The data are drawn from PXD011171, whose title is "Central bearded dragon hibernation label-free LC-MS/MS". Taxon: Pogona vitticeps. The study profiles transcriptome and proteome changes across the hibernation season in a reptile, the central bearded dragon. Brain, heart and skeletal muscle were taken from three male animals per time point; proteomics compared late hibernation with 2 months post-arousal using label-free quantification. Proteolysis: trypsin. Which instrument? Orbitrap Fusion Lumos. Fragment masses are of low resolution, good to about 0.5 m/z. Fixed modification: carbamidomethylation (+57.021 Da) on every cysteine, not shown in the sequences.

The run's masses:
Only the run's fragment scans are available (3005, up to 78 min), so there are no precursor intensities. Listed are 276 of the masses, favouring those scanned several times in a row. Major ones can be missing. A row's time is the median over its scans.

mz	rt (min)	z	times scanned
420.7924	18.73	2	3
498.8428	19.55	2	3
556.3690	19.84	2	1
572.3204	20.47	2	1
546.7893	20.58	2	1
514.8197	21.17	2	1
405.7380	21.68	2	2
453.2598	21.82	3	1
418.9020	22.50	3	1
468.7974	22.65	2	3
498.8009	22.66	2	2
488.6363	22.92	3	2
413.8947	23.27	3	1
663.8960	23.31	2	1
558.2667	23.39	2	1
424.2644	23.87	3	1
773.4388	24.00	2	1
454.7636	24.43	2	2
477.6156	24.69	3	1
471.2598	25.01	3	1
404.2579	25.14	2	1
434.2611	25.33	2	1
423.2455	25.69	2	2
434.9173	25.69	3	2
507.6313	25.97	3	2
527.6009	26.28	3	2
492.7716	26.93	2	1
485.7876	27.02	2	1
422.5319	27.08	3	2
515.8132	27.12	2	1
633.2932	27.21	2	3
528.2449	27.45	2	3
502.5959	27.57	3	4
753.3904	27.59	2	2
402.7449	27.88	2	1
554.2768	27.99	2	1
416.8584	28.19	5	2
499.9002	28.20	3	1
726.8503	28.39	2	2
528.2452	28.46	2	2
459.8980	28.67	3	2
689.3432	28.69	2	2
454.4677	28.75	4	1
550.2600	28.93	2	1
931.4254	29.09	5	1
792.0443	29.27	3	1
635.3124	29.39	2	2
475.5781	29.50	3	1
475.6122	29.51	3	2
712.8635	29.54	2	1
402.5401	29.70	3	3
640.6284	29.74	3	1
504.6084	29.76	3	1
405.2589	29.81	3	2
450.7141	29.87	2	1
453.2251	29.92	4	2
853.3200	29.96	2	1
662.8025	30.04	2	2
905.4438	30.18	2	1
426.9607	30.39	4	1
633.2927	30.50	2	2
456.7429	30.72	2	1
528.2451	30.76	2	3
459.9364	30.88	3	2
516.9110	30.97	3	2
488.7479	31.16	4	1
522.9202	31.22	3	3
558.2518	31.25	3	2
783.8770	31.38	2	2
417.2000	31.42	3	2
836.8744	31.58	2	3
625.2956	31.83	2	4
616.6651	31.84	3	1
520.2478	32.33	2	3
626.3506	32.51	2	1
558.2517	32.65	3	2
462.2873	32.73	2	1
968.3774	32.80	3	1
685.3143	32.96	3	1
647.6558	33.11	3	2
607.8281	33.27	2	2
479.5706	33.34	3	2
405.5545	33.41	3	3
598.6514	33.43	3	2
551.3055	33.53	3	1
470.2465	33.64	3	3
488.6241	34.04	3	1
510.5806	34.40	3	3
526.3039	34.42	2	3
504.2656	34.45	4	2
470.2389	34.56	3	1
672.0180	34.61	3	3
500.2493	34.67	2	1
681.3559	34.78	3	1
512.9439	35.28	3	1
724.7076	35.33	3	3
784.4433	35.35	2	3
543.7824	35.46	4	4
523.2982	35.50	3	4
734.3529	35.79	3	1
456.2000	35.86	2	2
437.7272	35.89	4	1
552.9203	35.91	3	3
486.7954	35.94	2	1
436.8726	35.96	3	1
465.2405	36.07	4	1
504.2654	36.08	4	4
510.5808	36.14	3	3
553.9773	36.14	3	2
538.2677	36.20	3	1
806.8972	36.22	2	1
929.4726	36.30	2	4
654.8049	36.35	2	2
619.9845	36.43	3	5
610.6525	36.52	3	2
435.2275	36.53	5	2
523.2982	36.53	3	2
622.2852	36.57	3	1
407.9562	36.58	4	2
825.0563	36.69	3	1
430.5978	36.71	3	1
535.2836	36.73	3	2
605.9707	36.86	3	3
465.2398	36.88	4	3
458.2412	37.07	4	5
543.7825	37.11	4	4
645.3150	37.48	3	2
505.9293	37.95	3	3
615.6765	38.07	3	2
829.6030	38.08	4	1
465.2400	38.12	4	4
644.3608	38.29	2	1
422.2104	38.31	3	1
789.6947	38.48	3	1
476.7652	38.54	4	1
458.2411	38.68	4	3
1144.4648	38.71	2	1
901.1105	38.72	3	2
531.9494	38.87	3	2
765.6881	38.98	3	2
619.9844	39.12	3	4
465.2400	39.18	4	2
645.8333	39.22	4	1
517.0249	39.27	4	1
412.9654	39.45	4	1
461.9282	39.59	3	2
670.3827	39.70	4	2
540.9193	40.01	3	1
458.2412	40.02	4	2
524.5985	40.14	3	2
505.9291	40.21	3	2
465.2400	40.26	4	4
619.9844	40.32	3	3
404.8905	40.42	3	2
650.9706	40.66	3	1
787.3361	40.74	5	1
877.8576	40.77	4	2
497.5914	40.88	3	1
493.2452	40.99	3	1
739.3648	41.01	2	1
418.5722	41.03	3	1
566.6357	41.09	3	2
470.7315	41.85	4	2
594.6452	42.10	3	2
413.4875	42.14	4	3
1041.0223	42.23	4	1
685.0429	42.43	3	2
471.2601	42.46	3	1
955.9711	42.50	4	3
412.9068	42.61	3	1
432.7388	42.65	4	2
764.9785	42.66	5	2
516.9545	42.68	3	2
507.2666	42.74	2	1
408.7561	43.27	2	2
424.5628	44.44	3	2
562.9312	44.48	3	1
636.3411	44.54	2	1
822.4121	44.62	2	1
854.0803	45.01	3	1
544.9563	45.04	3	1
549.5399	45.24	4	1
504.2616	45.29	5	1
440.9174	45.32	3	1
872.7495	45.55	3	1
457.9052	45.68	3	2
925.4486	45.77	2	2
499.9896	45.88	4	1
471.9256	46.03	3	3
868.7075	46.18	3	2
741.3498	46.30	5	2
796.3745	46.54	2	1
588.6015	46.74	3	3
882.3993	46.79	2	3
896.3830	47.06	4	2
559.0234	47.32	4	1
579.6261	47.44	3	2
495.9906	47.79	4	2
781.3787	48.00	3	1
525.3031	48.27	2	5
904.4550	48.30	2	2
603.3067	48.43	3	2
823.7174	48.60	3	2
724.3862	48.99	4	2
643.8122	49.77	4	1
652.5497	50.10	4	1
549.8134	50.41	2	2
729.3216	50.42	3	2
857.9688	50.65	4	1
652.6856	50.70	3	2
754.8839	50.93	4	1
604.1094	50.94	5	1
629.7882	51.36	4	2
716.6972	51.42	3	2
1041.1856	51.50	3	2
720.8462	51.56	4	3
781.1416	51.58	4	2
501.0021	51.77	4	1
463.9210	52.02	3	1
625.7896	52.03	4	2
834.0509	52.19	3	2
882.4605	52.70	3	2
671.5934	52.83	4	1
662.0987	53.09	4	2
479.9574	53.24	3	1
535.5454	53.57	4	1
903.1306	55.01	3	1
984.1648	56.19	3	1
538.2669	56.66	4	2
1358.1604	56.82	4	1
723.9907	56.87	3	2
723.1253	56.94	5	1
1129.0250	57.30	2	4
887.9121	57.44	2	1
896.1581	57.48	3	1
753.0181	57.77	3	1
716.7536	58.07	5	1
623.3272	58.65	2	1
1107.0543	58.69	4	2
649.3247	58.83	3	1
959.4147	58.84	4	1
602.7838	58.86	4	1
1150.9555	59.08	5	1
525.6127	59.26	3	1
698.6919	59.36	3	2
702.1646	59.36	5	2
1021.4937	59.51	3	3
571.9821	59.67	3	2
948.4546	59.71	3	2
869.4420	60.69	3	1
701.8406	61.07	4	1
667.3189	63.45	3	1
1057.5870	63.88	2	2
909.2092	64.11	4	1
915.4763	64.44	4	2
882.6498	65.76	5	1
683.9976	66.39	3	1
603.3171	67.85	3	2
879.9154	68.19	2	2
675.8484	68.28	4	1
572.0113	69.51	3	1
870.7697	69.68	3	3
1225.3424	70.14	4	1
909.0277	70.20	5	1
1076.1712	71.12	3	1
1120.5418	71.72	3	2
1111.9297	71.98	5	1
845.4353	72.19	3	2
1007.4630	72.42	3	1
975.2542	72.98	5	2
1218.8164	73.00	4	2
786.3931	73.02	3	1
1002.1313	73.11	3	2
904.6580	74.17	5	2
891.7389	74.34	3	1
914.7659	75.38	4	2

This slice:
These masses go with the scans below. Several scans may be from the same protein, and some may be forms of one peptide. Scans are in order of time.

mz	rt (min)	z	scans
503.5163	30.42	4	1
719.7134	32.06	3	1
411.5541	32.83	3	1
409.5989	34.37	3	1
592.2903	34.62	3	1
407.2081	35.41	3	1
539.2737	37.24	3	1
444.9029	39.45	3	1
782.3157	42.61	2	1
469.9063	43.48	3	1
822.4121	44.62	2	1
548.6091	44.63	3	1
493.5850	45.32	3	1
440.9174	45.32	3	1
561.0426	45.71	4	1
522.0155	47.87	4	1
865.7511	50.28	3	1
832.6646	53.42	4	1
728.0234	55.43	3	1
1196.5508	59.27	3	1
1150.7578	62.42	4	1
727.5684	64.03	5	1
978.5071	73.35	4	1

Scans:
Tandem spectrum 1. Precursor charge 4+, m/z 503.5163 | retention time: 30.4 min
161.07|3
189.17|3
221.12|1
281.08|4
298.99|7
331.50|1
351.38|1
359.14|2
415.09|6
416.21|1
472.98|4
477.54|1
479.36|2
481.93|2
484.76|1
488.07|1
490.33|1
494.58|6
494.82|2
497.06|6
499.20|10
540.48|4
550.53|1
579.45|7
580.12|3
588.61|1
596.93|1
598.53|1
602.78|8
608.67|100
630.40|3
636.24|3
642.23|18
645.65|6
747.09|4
Annotation: y16^3 (608.67), y17^3 (642.23), precursor-H2O^4 (499.20), y15^3 (579.45), y9^2 (540.48), y13^2 (747.09), b2 (189.17), a2 (161.07)
Best hit: STSSRPTSQSPSRHIQVR
Estimated confidence: 0.99
Source protein: Junctophilin (JPH2, A0A6J0SFH7)

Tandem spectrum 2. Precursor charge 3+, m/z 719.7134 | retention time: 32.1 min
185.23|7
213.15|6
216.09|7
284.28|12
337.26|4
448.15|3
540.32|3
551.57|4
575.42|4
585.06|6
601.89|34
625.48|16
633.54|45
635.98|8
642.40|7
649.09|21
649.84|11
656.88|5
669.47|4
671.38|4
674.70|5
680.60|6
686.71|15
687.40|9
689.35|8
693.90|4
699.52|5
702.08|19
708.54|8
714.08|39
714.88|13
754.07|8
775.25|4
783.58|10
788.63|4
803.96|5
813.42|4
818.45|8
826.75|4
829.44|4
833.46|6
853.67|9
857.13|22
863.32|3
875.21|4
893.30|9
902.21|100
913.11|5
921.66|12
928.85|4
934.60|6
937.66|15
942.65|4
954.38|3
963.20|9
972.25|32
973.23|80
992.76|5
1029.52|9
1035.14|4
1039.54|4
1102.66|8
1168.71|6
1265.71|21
Annotation: y17^2 (902.21), y19^2 (973.23), precursor-H2O^3 (714.08), y17^3 (601.89), y19^3 (649.09), y18^3 (625.48), y20^3 (686.71), y18^2 (937.66), b3 (284.28), b13^2 (649.84), b16-H2O^2 (783.58), y17-H2O^2 or y17-NH3^2 (893.30), y20^2 (1029.52), y16^2 (853.67), y10 (1102.66), a2 (185.23), b2 (213.15), b4-H2O (337.26)
Best hit: VLAAPAEKSTSSRPTSQSPSR
Estimated confidence: 0.90
Source protein: Junctophilin (JPH2, A0A6J0SFH7)

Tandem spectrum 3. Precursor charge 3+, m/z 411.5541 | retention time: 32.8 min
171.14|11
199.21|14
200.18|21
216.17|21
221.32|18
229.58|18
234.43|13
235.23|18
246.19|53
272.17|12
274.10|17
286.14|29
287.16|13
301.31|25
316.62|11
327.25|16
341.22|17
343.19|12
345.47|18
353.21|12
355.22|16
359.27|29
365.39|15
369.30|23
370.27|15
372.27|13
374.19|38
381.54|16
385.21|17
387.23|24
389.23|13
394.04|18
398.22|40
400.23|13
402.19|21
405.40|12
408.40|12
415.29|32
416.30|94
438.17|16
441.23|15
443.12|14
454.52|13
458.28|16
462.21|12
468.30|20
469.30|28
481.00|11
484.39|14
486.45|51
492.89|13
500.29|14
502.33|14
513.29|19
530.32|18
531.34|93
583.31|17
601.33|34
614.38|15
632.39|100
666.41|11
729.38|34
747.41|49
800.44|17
Annotation: y6 (632.39), y4 (416.30), y5 (531.34), y2 (246.19), y7 (747.41), b4-NH3 or y4-H2O (398.22), y7^2 (374.19), b6 (601.33), b4 (415.29), y3 (359.27), b5-NH3 (469.30), b3 or b6^2 (301.31), b2 (200.18), b5-H2O (468.30), y5-H2O (513.29), b6-H2O (583.31), y6^2 (316.62)
Best hit: AKTNADTDGLVK
Estimated confidence: 0.99
Source protein: Dihydrolipoyl dehydrogenase (DLD, A0A6J0SFW3)

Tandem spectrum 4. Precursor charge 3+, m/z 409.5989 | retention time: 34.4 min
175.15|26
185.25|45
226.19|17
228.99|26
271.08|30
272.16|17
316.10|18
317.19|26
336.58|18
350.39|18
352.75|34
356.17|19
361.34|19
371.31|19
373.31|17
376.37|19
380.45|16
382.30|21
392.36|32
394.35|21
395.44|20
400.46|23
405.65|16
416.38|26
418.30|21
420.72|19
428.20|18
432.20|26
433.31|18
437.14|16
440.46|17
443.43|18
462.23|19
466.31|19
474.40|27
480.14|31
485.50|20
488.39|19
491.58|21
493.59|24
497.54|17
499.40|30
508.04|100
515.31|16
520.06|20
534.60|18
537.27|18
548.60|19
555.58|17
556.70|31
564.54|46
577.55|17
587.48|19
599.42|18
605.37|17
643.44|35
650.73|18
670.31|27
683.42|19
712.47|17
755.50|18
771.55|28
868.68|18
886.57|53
Annotation: y10^2 (508.04), y9 (886.57), y11^2 (564.54), a2 (185.25), y7 (643.44), y8 (771.55), y4 (416.38), y3 (317.19), b7 (712.47), y5 (515.31)
Best hit: VIKDKGAVVGIK
Estimated confidence: 0.99
Source protein: Fructose-bisphosphate aldolase (ALDOA, A0A6J0U140)

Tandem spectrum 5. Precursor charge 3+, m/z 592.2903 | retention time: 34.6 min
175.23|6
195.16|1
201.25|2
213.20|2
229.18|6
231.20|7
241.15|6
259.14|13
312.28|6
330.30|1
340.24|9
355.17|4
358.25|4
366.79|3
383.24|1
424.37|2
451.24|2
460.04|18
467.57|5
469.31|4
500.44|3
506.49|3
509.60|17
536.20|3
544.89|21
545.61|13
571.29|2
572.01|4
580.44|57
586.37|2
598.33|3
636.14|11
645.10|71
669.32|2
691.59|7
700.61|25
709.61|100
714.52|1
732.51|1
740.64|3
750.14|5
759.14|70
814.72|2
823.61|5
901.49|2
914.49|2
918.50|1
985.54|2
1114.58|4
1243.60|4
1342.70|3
Annotation: y13^2 (709.61), y12^2 (645.10), y14^2 (759.14), y11^2 (580.44), y13-H2O^2 (700.61), y10^2 (544.89), y8^2 (460.04), y9^2 (509.60), b2 (259.14), y12-H2O^2 (636.14), b3-H2O or y9^3 (340.24), a2 (231.20), b2-H2O (241.15), y1 (175.23), y15^2 (823.61), y14-H2O^2 (750.14), b3 (358.25), b4-H2O (469.31), y6^2 (366.79), b5-H2O (598.33), y14^3 (506.49), b6-H2O (669.32), b9 (914.49), y6 (732.51), y8 (918.50)
Best hit: EEVEEAAVGESAKRDR
Estimated confidence: 0.99
Source protein: Sarcalumenin isoform X1 (SRL, A0ABM5F115)

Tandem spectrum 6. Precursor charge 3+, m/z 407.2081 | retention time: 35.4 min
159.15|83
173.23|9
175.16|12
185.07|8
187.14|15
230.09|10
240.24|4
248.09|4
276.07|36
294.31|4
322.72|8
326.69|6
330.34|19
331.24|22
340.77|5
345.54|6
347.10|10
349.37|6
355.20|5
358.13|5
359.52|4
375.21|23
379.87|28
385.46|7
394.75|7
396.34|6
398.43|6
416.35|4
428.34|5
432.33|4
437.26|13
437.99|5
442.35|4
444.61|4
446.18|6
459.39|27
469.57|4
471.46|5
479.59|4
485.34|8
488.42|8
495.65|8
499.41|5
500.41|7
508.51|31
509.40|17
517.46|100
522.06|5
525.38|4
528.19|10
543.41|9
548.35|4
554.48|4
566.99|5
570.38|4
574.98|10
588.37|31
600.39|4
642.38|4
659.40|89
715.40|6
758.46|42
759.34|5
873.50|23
Annotation: y9^2 (517.46), y6 (659.40), a2 (159.15), y7 (758.46), y9-H2O^2 (508.51), y5 (588.37), y7^2 (379.87), y4 (459.39), y8 (873.50), y3 (331.24), y6^2 (330.34), b2 (187.14), y8^2 (437.26), y1 (175.16), b3 (347.10), y4^2 (230.09), y10^2 (566.99), y7 isotope (759.34), y5-H2O (570.38), y4-NH3 (442.35), y6-NH3 (642.38)
Best hit: SVCDVAEKGVR
Estimated confidence: 0.99
Source protein: Perilipin (LOC110079248, A0ABM5EM46)

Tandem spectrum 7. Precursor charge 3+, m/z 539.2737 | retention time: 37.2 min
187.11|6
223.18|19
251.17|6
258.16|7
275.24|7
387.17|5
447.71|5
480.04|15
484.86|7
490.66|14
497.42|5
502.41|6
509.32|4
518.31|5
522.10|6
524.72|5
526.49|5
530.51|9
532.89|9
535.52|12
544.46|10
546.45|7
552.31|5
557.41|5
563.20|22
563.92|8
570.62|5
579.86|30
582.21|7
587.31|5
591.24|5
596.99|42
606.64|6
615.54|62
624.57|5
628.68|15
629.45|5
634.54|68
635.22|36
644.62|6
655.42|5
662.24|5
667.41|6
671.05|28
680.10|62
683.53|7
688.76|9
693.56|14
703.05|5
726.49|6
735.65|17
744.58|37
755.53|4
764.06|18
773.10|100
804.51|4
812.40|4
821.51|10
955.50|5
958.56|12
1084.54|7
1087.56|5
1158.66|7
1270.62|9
Annotation: y14^2 (773.10), y12^2 (680.10), y11^2 (615.54), y13^2 (744.58), y10^2 (579.86), y12-H2O^2 or b13^2 (671.05), y4^2 (223.18), y14-H2O^2 (764.06), b14^2 or y13-H2O^2 (735.65), y8^2 (480.04), b14^3 or y13-H2O^3 (490.66), y6 (693.56), y8 (958.56), y9-H2O^2 or b10^2 (535.52), y7 (821.51), y9^2 (544.46), y5 (546.45), y10 (1158.66), y2 (275.24), y9 (1087.56), b4 (387.17), y7-NH3 (804.51)
Best hit: AGEEAAEHQFTGIKK
Estimated confidence: 0.99
Source protein: Up-regulated during skeletal muscle growth protein 5 (USMG5, A0A6J0T7P9)

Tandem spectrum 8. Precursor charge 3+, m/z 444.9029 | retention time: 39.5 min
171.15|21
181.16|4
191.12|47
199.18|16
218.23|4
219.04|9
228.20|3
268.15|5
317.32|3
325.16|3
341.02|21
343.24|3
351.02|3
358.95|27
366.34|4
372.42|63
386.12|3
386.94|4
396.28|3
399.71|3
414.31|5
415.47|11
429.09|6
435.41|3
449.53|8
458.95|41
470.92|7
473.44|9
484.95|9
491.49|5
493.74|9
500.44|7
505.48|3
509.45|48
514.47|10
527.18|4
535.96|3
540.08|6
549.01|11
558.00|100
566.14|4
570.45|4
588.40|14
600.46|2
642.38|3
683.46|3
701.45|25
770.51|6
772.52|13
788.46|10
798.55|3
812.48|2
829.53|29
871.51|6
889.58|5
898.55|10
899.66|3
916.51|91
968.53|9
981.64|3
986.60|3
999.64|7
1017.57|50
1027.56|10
Annotation: y11^2 (558.00), y9 (916.51), y11^3 (372.42), y10 (1017.57), y10^2 (509.45), a2 (191.12), y9^2 (458.95), y8 (829.53), y6 (701.45), y5 (588.40), y7 (772.52), y8^2 (415.47), y11-H2O^2 (549.01), y9-H2O (898.55), b2 (219.04), y4 (473.44), y2 (218.23), y7^2 (386.94), y5-H2O (570.45), y6-H2O (683.46), y3 (317.32), y9-H2O isotope (899.66), y8-NH3 (812.48)
Best hit: SMPTSGAIDRVAK
Estimated confidence: 0.99
Source protein: Phosphoglucomutase-1 isoform X2 (PGM1, A0A6J0URR4)

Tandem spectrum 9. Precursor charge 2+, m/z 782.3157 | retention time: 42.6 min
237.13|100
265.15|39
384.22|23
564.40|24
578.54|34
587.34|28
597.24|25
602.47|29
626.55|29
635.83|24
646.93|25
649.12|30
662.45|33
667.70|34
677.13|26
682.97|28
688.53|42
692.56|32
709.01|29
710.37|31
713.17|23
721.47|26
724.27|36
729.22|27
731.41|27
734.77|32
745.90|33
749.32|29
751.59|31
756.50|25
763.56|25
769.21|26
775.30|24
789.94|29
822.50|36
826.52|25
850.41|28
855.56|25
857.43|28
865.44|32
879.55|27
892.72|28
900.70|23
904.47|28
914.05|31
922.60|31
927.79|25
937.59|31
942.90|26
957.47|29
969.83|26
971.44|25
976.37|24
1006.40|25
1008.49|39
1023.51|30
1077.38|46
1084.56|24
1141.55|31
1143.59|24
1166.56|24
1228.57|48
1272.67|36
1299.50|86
Annotation: a2 (237.13), y12 (1299.50), y11 (1228.57), b2 (265.15), b11 (1272.67), y10 (1141.55), y7 (850.41), y9 (1084.56), b10 (1143.59), y6 (713.17)
Best hit: TYASGYAHYEESAD
Estimated confidence: 0.99
Source protein: Zinc finger protein 330 (ZNF330, A0A6J0SUM8)

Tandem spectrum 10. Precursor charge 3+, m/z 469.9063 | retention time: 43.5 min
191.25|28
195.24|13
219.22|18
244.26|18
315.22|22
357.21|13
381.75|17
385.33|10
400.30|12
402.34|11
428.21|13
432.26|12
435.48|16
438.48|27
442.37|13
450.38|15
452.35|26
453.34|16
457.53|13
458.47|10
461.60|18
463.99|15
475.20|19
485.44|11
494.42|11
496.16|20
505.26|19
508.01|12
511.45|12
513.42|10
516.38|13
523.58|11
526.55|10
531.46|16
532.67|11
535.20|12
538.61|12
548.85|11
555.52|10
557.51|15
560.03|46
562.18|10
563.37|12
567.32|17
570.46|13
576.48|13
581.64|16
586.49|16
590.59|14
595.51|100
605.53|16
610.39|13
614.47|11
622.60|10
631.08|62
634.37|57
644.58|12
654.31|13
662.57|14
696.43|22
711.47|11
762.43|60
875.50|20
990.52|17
Annotation: y11^2 (595.51), y12^2 (631.08), y6 (762.43), y5 (634.37), y10^2 (560.03), y7^2 (438.48), b9^2 (452.35), y7 (875.50), y4 (505.26), b2 (219.22), y6^2 (381.75), y8 (990.52), y9^2 (531.46), precursor-H2O^3 (463.99), y3-NH3 (357.21)
Best hit: FAAGADIKEMQAR
Estimated confidence: 0.99
Source protein: Enoyl-CoA hydratase, mitochondrial (ECHS1, A0A6J0SIG9)

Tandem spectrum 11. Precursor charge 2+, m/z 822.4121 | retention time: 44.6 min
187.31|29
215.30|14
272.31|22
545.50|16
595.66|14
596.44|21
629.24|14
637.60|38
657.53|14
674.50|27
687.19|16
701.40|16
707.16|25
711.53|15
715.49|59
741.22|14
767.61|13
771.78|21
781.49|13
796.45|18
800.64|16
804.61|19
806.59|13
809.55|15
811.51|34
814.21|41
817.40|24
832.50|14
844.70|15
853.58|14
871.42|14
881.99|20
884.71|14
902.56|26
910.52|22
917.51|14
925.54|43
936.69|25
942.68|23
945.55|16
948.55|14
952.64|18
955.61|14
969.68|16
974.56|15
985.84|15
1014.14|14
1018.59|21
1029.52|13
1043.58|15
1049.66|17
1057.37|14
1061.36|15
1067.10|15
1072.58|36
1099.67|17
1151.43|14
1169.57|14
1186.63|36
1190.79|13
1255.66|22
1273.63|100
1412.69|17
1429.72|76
Annotation: y10 (1273.63), y12 (1429.72), y12^2 (715.49), y7 (925.54), y10^2 (637.60), y9 (1186.63), y8 (1072.58), y6 (811.51), a2 (187.31), y5 (674.50), b3 (272.31), y10-H2O (1255.66), y12-NH3 (1412.69), b10 (1099.67), y4 (545.50), b7-H2O (701.40), y11^2 (687.19), b2 (215.30), y9-NH3 (1169.57)
Best hit: TIGVSNFNHEQIER
Estimated confidence: 0.99
Source protein: Aldo-keto reductase family 1 member B1 isoform X1 (AKR1B1, A0A6J0V4A6)

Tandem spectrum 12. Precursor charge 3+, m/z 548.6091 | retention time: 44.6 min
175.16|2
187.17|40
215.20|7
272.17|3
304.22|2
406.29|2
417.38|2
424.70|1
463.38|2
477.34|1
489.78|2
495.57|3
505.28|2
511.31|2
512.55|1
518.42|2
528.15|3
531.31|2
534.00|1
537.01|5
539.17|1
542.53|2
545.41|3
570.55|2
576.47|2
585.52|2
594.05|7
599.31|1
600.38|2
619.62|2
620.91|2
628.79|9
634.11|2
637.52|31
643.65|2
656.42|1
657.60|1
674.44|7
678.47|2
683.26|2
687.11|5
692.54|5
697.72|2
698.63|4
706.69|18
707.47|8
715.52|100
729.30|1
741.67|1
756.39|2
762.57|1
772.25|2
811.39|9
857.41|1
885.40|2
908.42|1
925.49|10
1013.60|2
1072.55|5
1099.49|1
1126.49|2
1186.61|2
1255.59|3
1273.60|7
The same neutral mass as scan 11, at another charge and at about the same time. Recurring here: scan 11's y6, y7, y8, y9, y10, y10^2, y11^2 and y12^2.
Annotation: y12^2 (715.52), a2 (187.17), y10^2 (637.52), y12-H2O^2 or y12-NH3^2 (706.69), y7 (925.49), y6 (811.39), y10-NH3^2 or y10-H2O^2 (628.79), y5 (674.44), b2 (215.20), y9^2 (594.05), y10 (1273.60), y11^2 (687.11), y8 (1072.55), y8^2 (537.01), y4 (545.41), y10-H2O (1255.59), b3 (272.17), y9 (1186.61), y1 (175.16)
Best hit: TIGVSNFNHEQIER
Estimated confidence: 0.99
Source protein: Aldo-keto reductase family 1 member B1 isoform X1 (AKR1B1, A0A6J0V4A6)

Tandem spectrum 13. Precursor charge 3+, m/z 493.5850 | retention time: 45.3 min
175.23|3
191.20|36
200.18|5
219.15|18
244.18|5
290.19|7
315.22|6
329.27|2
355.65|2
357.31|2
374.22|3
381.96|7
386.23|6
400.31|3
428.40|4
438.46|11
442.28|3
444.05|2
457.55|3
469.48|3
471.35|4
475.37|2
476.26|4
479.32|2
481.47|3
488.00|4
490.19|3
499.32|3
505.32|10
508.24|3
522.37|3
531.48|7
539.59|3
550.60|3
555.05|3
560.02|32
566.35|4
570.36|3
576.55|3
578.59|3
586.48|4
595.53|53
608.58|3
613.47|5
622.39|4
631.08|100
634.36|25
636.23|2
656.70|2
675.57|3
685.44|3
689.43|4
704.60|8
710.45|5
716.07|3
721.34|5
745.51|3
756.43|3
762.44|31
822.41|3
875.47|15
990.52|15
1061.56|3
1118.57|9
Compared with scan 10, this peptide measures about 71.04 Da heavier. Shared peaks include scan 10's y6, y7, y7^2, y8, y9^2, y10^2, y11^2 and y12^2. Moved by the same mass: scan 10's b2 to 290.19 (b3 here).
Annotation: y12^2 (631.08), y11^2 (595.53), a2 (191.20), y10^2 (560.02), y6 (762.44), y5 (634.36), b2 (219.15), y7 (875.47), y8 (990.52), y7^2 (438.46), y4 (505.32), y10 (1118.57), y13^2 (704.60), b3 (290.19), y9^2 (531.48), b6-H2O (471.35), b5-H2O (400.31), y3 (374.22), y1 (175.23), y9 (1061.56)
Best hit: AFAAGADIKEMQAR
Estimated confidence: 0.99
Source protein: Enoyl-CoA hydratase, mitochondrial (ECHS1, A0A6J0SIG9)

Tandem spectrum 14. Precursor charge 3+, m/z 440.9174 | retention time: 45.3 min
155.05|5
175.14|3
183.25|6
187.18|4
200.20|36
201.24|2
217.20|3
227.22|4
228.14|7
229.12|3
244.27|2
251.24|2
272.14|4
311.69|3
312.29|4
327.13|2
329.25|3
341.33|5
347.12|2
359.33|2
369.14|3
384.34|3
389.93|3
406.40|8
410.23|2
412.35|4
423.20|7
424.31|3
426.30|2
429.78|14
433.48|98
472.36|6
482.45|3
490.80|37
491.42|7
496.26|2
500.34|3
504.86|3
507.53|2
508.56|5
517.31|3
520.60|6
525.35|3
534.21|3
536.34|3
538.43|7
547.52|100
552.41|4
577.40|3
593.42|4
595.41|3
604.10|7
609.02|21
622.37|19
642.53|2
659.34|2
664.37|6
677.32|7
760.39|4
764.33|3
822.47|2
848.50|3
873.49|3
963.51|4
Annotation: y10^2 (547.52), y8^2 (433.48), y9^2 (490.80), a2 (200.20), y6 (622.37), b2 (228.14), y2 (272.14), y1 (175.14), y3 (329.25)
Best hit: NILDSRPPVGPR
Estimated confidence: 0.99
Source protein: Coronin (CORO6, A0ABM5ENN1)

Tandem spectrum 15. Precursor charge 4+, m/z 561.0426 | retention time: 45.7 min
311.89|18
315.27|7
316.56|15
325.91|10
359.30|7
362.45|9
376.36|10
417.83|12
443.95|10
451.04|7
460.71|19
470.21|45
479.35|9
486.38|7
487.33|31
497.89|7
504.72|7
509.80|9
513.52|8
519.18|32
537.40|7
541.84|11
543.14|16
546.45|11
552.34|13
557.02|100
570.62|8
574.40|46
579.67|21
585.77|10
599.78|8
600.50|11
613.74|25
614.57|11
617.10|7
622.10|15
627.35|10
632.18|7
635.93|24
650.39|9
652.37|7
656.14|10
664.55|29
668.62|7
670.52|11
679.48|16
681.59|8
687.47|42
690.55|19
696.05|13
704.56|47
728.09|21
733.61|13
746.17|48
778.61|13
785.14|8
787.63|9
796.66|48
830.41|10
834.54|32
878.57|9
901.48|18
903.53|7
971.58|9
Annotation: y12^2 (746.17), y13^2 (796.66), b11^2 (704.56), y5 (574.40), b11^3 or b4-NH3 (470.21), y6 (687.47), b12^3 (519.18), y7 (834.54), y4 or b4 (487.33), y11^2 (664.55), b10^2 (635.93), y9^2 (543.14), y7^2 (417.83), b6^2 (376.36), b5^2 (325.91), y14^3 or b14^3 (585.77), y8 (971.58), b5 (650.39), y8^2 (486.38), b3 (359.30)
Best hit: RSDKYTYENLHFLSSKPR
Estimated confidence: 0.99
Source protein: Myozenin-2 (MYOZ2, A0A6J0STT9)

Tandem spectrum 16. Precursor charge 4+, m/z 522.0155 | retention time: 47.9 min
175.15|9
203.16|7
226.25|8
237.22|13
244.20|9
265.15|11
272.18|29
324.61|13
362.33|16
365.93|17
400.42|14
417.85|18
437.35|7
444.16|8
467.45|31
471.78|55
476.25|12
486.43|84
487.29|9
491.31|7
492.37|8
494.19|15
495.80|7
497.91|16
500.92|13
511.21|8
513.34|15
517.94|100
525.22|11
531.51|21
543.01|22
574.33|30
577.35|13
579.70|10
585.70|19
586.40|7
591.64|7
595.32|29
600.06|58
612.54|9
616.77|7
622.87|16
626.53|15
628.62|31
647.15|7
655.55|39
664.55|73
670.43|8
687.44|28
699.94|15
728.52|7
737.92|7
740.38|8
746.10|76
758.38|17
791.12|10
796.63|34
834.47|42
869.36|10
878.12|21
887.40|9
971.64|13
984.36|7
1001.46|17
Against scan 15, the neutral mass is about 156.11 Da lighter. Recurring here: that scan's y6, y7, y8, y8^2, y9^2, y11^2, y12^2 and y13^2. Shifted by that mass, divided by the ion's charge: scan 15's b3 to 203.16 (b2 here), b5 to 494.19 (b4 here), b11^2 to 626.53 (b10^2 here).
Annotation: y8^2 (486.43), y12^2 (746.10), y11^2 (664.55), y10^2 (600.06), y7 (834.47), y11-H2O^2 (655.55), y13^2 (796.63), y15^3 (628.62), y5 (574.33), b5 (595.32), y2 (272.18), y6 (687.44), y9^2 (543.01), y13^3 (531.51), y14^2 (878.12), y7^2 or b10^3 (417.85), b6 (758.38), b8 (1001.46), y12^3 (497.91), b11^2 (699.94), b10^2 (626.53), b4 (494.19), y3 or y10^3 (400.42), y8 (971.64), b5-H2O (577.35), b4-H2O (476.25), b13-H2O^2 (791.12), b7-H2O (869.36), y4^2 (244.20), b7 (887.40), y1 (175.15), y4 (487.29), b6-H2O (740.38), b8-H2O^2 (492.37), b7^2 (444.16), y6-NH3 (670.43), b8-NH3 (984.36), b2 (203.16)
Best hit: SDKYTYENLHFLSSKPR
Estimated confidence: 0.99
Source protein: Myozenin-2 (MYOZ2, A0A6J0STT9)

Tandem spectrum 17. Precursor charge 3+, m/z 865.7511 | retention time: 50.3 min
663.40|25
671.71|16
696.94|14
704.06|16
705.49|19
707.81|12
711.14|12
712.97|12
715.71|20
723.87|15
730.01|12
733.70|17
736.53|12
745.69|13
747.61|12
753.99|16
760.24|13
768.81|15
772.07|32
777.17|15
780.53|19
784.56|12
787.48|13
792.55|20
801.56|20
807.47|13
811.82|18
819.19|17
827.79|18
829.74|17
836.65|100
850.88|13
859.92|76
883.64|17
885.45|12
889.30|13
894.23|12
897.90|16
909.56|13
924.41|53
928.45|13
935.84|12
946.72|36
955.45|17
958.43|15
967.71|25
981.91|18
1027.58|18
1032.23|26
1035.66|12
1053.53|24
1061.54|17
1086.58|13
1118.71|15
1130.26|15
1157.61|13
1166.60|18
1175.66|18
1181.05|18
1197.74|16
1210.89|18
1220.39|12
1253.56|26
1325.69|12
Annotation: y15^2 (836.65), precursor-H2O^3 (859.92), b8 (924.41), b17^2 (946.72), y14^2 (772.07), y18^2 (1032.23), b11 (1253.56), y17^2 (967.71), b9 (1053.53), b18^2 (981.91), b21^2 (1175.66), y7 (819.19), b20^2 (1118.71), y16^2 (894.23)
Best hit: AFTGREFDELSPAAQRDACLNAR
Estimated confidence: 0.99
Source protein: Calcium-transporting ATPase (ATP2A2, A0ABM5F2E0)

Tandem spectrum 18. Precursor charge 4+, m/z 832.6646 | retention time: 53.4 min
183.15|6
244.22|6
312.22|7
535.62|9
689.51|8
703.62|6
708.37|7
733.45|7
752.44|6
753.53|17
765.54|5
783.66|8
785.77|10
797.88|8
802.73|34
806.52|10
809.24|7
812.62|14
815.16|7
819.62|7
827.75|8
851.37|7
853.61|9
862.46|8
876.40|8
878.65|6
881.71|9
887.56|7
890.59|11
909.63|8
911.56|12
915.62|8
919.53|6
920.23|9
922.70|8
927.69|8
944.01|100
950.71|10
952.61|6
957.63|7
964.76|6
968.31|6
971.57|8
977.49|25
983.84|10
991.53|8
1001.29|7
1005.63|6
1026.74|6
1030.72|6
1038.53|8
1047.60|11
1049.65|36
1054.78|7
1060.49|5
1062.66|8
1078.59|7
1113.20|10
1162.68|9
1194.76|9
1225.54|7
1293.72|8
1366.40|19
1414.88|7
Annotation: y10 (1049.65), y15^2 (802.73), y26^3 (977.49), y24^2 (1366.40), y7 (753.53), b16^2 or y24^3 (911.56), y28^3 (1047.60), y20^2 (1113.20), y11 (1162.68), y15^3 (535.62), y8 (881.71), y21^2 (1194.76), y16^2 (876.40), y13^2 (689.51), y25^2 (1414.88), y2 (244.22), y17^2 (919.53), y9 (952.61)
Best hit: TSPITPPMDYEEESFPESKLPAKPVSPEPK
Estimated confidence: 0.99
Source protein: Junctophilin (JPH2, A0A6J0SFH7)

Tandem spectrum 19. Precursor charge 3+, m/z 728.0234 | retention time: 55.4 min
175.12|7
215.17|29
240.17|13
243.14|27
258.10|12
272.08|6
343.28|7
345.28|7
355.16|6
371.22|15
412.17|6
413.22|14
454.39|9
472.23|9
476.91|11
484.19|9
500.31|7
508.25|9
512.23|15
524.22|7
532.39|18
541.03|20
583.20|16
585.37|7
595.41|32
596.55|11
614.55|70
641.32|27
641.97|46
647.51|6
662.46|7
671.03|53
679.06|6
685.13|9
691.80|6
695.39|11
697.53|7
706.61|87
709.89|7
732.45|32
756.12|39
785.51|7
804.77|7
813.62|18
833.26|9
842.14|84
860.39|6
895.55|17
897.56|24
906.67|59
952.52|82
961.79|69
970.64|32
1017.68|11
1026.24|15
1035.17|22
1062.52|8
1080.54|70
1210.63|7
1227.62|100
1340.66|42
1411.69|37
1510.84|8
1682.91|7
Annotation: y10 (1227.62), y12^2 (706.61), y15^2 (842.14), y8 (952.52), y10^2 (614.55), y9 (1080.54), y16^2 (906.67), y11^2 (671.03), y11 (1340.66), y13^2 (756.12), y12 (1411.69), y17^2 (970.64), y6 (732.45), y5 (595.41), a2 (215.17), b2 (243.14), y16-H2O^2 (897.56), y18^2 (1035.17), y9^2 (541.03), y14^2 (813.62), y7 (895.55), y18-H2O^2 (1026.24), b3 (371.22), y8^2 (476.91), y5 isotope (596.55), a4 (472.23), y4 (508.25), y9-H2O (1062.52), y13 (1510.84), y12-H2O^2 (697.53), a3 (343.28), y15 (1682.91), y3 (345.28), y1 (175.12), b4 (500.31), y10-NH3 (1210.63), b14-H2O^2 (785.51), y17^3 (647.51)
Best hit: IEQEGDVALFQGYHSYAVR
Estimated confidence: 0.99
Source protein: Junctophilin (JPH2, A0A6J0SFH7)

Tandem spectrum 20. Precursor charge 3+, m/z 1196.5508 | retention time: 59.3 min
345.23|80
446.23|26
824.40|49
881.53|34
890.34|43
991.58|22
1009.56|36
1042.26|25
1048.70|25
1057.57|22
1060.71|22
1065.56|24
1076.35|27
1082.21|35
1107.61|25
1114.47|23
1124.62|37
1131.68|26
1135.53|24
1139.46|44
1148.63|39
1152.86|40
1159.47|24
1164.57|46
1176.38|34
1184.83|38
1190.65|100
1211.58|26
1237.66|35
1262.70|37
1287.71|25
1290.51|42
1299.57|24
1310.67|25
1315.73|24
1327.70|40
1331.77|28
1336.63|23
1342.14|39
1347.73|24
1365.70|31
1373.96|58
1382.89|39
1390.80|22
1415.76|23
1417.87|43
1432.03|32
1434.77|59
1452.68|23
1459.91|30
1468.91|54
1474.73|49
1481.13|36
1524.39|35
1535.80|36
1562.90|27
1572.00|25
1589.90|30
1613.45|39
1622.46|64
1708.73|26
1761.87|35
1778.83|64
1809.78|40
Annotation: none made
Best hit: none found

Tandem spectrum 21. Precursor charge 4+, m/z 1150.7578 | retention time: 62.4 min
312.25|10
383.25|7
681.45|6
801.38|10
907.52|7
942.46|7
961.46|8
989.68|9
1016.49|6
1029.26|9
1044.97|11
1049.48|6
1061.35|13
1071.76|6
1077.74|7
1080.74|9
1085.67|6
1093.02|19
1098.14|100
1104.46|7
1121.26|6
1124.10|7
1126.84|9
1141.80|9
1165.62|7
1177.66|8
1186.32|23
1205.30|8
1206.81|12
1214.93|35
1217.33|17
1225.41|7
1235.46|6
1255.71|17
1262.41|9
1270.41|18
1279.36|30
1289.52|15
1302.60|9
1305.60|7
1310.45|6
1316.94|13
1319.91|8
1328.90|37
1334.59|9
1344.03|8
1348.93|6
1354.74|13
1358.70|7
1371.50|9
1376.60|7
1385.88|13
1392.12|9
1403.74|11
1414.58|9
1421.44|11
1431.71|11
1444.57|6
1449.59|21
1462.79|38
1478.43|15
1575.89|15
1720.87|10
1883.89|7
Annotation: y22^2 (1328.90), y20^2 (1214.93), y21^2 (1279.36), y19^2 (1186.32), b11 (1449.59), b10 (1289.52), y25^2 (1478.43), a8 (1061.35), b24-H2O^2 or b11-H2O (1431.71), y11 (1403.74), y14 (1720.87), b6 (801.38), y10 (1302.60), y17^2 (1080.74), b7 (961.46), y22-H2O^2 (1319.91), y15 (1883.89), y9 (1165.62), y15^2 (942.46), y7 (907.52), y5 (681.45)
Best hit: CIYCGFCQEACPVDAIVEGPNFEYSTETHEELLYNKEK
Estimated confidence: 0.90
Source protein: NADH dehydrogenase [ubiquinone] iron-sulfur protein 8, mitochondrial (NDUFS8, A0ABM5F7U3)

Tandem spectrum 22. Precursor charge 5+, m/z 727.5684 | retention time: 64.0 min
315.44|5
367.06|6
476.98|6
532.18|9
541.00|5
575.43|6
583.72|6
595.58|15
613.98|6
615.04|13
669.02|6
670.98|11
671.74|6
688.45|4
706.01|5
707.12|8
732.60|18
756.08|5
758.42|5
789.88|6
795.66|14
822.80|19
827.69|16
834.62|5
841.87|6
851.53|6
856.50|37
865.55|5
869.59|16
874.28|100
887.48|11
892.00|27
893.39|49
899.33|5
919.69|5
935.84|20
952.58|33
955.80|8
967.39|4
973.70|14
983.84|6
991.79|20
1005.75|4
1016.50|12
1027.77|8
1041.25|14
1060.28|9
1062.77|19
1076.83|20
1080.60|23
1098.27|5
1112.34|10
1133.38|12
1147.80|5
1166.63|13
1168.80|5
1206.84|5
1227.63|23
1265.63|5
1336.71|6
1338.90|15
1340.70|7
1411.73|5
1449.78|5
Compared with scan 19, this peptide measures about 1451.76 Da heavier. The peaks in common include scan 19's y8^2, y9, y9^2, y10, y11, y11^2, y12 and y13^2.
Annotation: y8 (952.58), y10 (1227.63), y9 (1080.60), y24^3 (935.84), b19^2 (1062.77), y6 (732.60), y23^2 (1338.90), y5 (595.58), y26^3 (1016.50), y11^2 (670.98), b20^2 (1112.34), y27^3 (1060.28), y11 (1340.70), y8^2 (476.98), y13^2 (756.08), y12 (1411.73), b21^2 (1147.80), y9^2 (541.00), b11 (1168.80)
Best hit: AAADQMEIKPLQRIEQEGDVALFQGYHSYAVR
Estimated confidence: 0.90
Source protein: Junctophilin (JPH2, A0A6J0SFH7)

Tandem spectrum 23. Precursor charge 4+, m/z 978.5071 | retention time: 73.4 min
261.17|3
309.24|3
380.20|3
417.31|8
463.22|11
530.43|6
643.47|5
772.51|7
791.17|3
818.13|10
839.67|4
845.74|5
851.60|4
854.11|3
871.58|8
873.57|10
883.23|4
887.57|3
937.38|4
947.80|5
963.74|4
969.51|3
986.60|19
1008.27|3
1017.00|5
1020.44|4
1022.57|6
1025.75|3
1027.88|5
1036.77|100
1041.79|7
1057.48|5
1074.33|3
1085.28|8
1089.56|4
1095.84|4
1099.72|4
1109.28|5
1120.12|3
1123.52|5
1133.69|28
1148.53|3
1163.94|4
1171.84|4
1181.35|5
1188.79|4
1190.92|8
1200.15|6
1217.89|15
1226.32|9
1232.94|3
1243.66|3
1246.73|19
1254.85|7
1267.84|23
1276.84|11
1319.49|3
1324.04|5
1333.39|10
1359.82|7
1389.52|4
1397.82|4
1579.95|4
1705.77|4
Annotation: b20^2 (1036.77), y9 (1133.69), b25-H2O^2 (1267.84), y10 (1246.73), y8 (986.60), b34^3 or b24-NH3^2 (1217.89), b25^2 (1276.84), b26^2 (1333.39), b24^3 (818.13), b24^2 (1226.32), y3 (417.31), b21^2 (1085.28), y7 (871.58), y11 (1359.82), y4 (530.43), y5 (643.47), b16 (1705.77), b10 (1089.56), b8 (887.57), y2 (261.17)
Best hit: AKLTCTPDMAYGTTGHPGVIPPNATLIFDVELLRIE
Estimated confidence: 0.99
Source protein: peptidylprolyl isomerase (FKBP1B, A0A6J0TC11)

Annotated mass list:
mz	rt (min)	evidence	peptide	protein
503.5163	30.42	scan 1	STSSRPTSQSPSRHIQVR	JPH2
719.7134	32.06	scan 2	VLAAPAEKSTSSRPTSQSPSR	JPH2
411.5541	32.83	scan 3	AKTNADTDGLVK	DLD
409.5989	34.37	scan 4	VIKDKGAVVGIK	ALDOA
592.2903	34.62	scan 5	EEVEEAAVGESAKRDR	SRL
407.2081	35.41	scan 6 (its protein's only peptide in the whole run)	SVCDVAEKGVR	Perilipin (A0ABM5EM46) (rests on one peptide)
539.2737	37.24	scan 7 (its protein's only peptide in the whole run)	AGEEAAEHQFTGIKK	USMG5 (rests on one peptide)
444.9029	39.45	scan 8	SMPTSGAIDRVAK	PGM1
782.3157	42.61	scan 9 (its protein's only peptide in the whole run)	TYASGYAHYEESAD	ZNF330 (rests on one peptide)
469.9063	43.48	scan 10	FAAGADIKEMQAR	ECHS1
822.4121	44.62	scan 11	TIGVSNFNHEQIER	AKR1B1
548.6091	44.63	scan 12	TIGVSNFNHEQIER	AKR1B1
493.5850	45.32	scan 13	AFAAGADIKEMQAR	ECHS1
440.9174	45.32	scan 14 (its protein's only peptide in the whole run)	NILDSRPPVGPR	CORO6 (rests on one peptide)
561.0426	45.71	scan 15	RSDKYTYENLHFLSSKPR	MYOZ2
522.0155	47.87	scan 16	SDKYTYENLHFLSSKPR	MYOZ2
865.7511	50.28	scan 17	AFTGREFDELSPAAQRDACLNAR	ATP2A2
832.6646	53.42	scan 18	TSPITPPMDYEEESFPESKLPAKPVSPEPK	JPH2
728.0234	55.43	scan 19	IEQEGDVALFQGYHSYAVR	JPH2
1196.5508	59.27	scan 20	unlabelled	-
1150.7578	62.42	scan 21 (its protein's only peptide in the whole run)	CIYCGFCQEACPVDAIVEGPNFEYSTETHEELLYNKEK	NDUFS8 (rests on one peptide)
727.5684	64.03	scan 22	AAADQMEIKPLQRIEQEGDVALFQGYHSYAVR	JPH2
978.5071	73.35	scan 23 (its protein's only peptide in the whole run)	AKLTCTPDMAYGTTGHPGVIPPNATLIFDVELLRIE	FKBP1B (rests on one peptide)

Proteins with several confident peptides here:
- Scans 1, 2, 18, 19 and 22: 5 peptides of Junctophilin (JPH2, A0A6J0SFH7). These scans cover residues 532-619 of its 745 residues.
- Scans 10 and 13: 2 peptides of Enoyl-CoA hydratase, mitochondrial (ECHS1, A0A6J0SIG9). These scans cover residues 101-114 of its 298 residues.
- Scans 15 and 16: 2 peptides of Myozenin-2 (MYOZ2, A0A6J0STT9). These scans cover residues 67-84 of its 267 residues.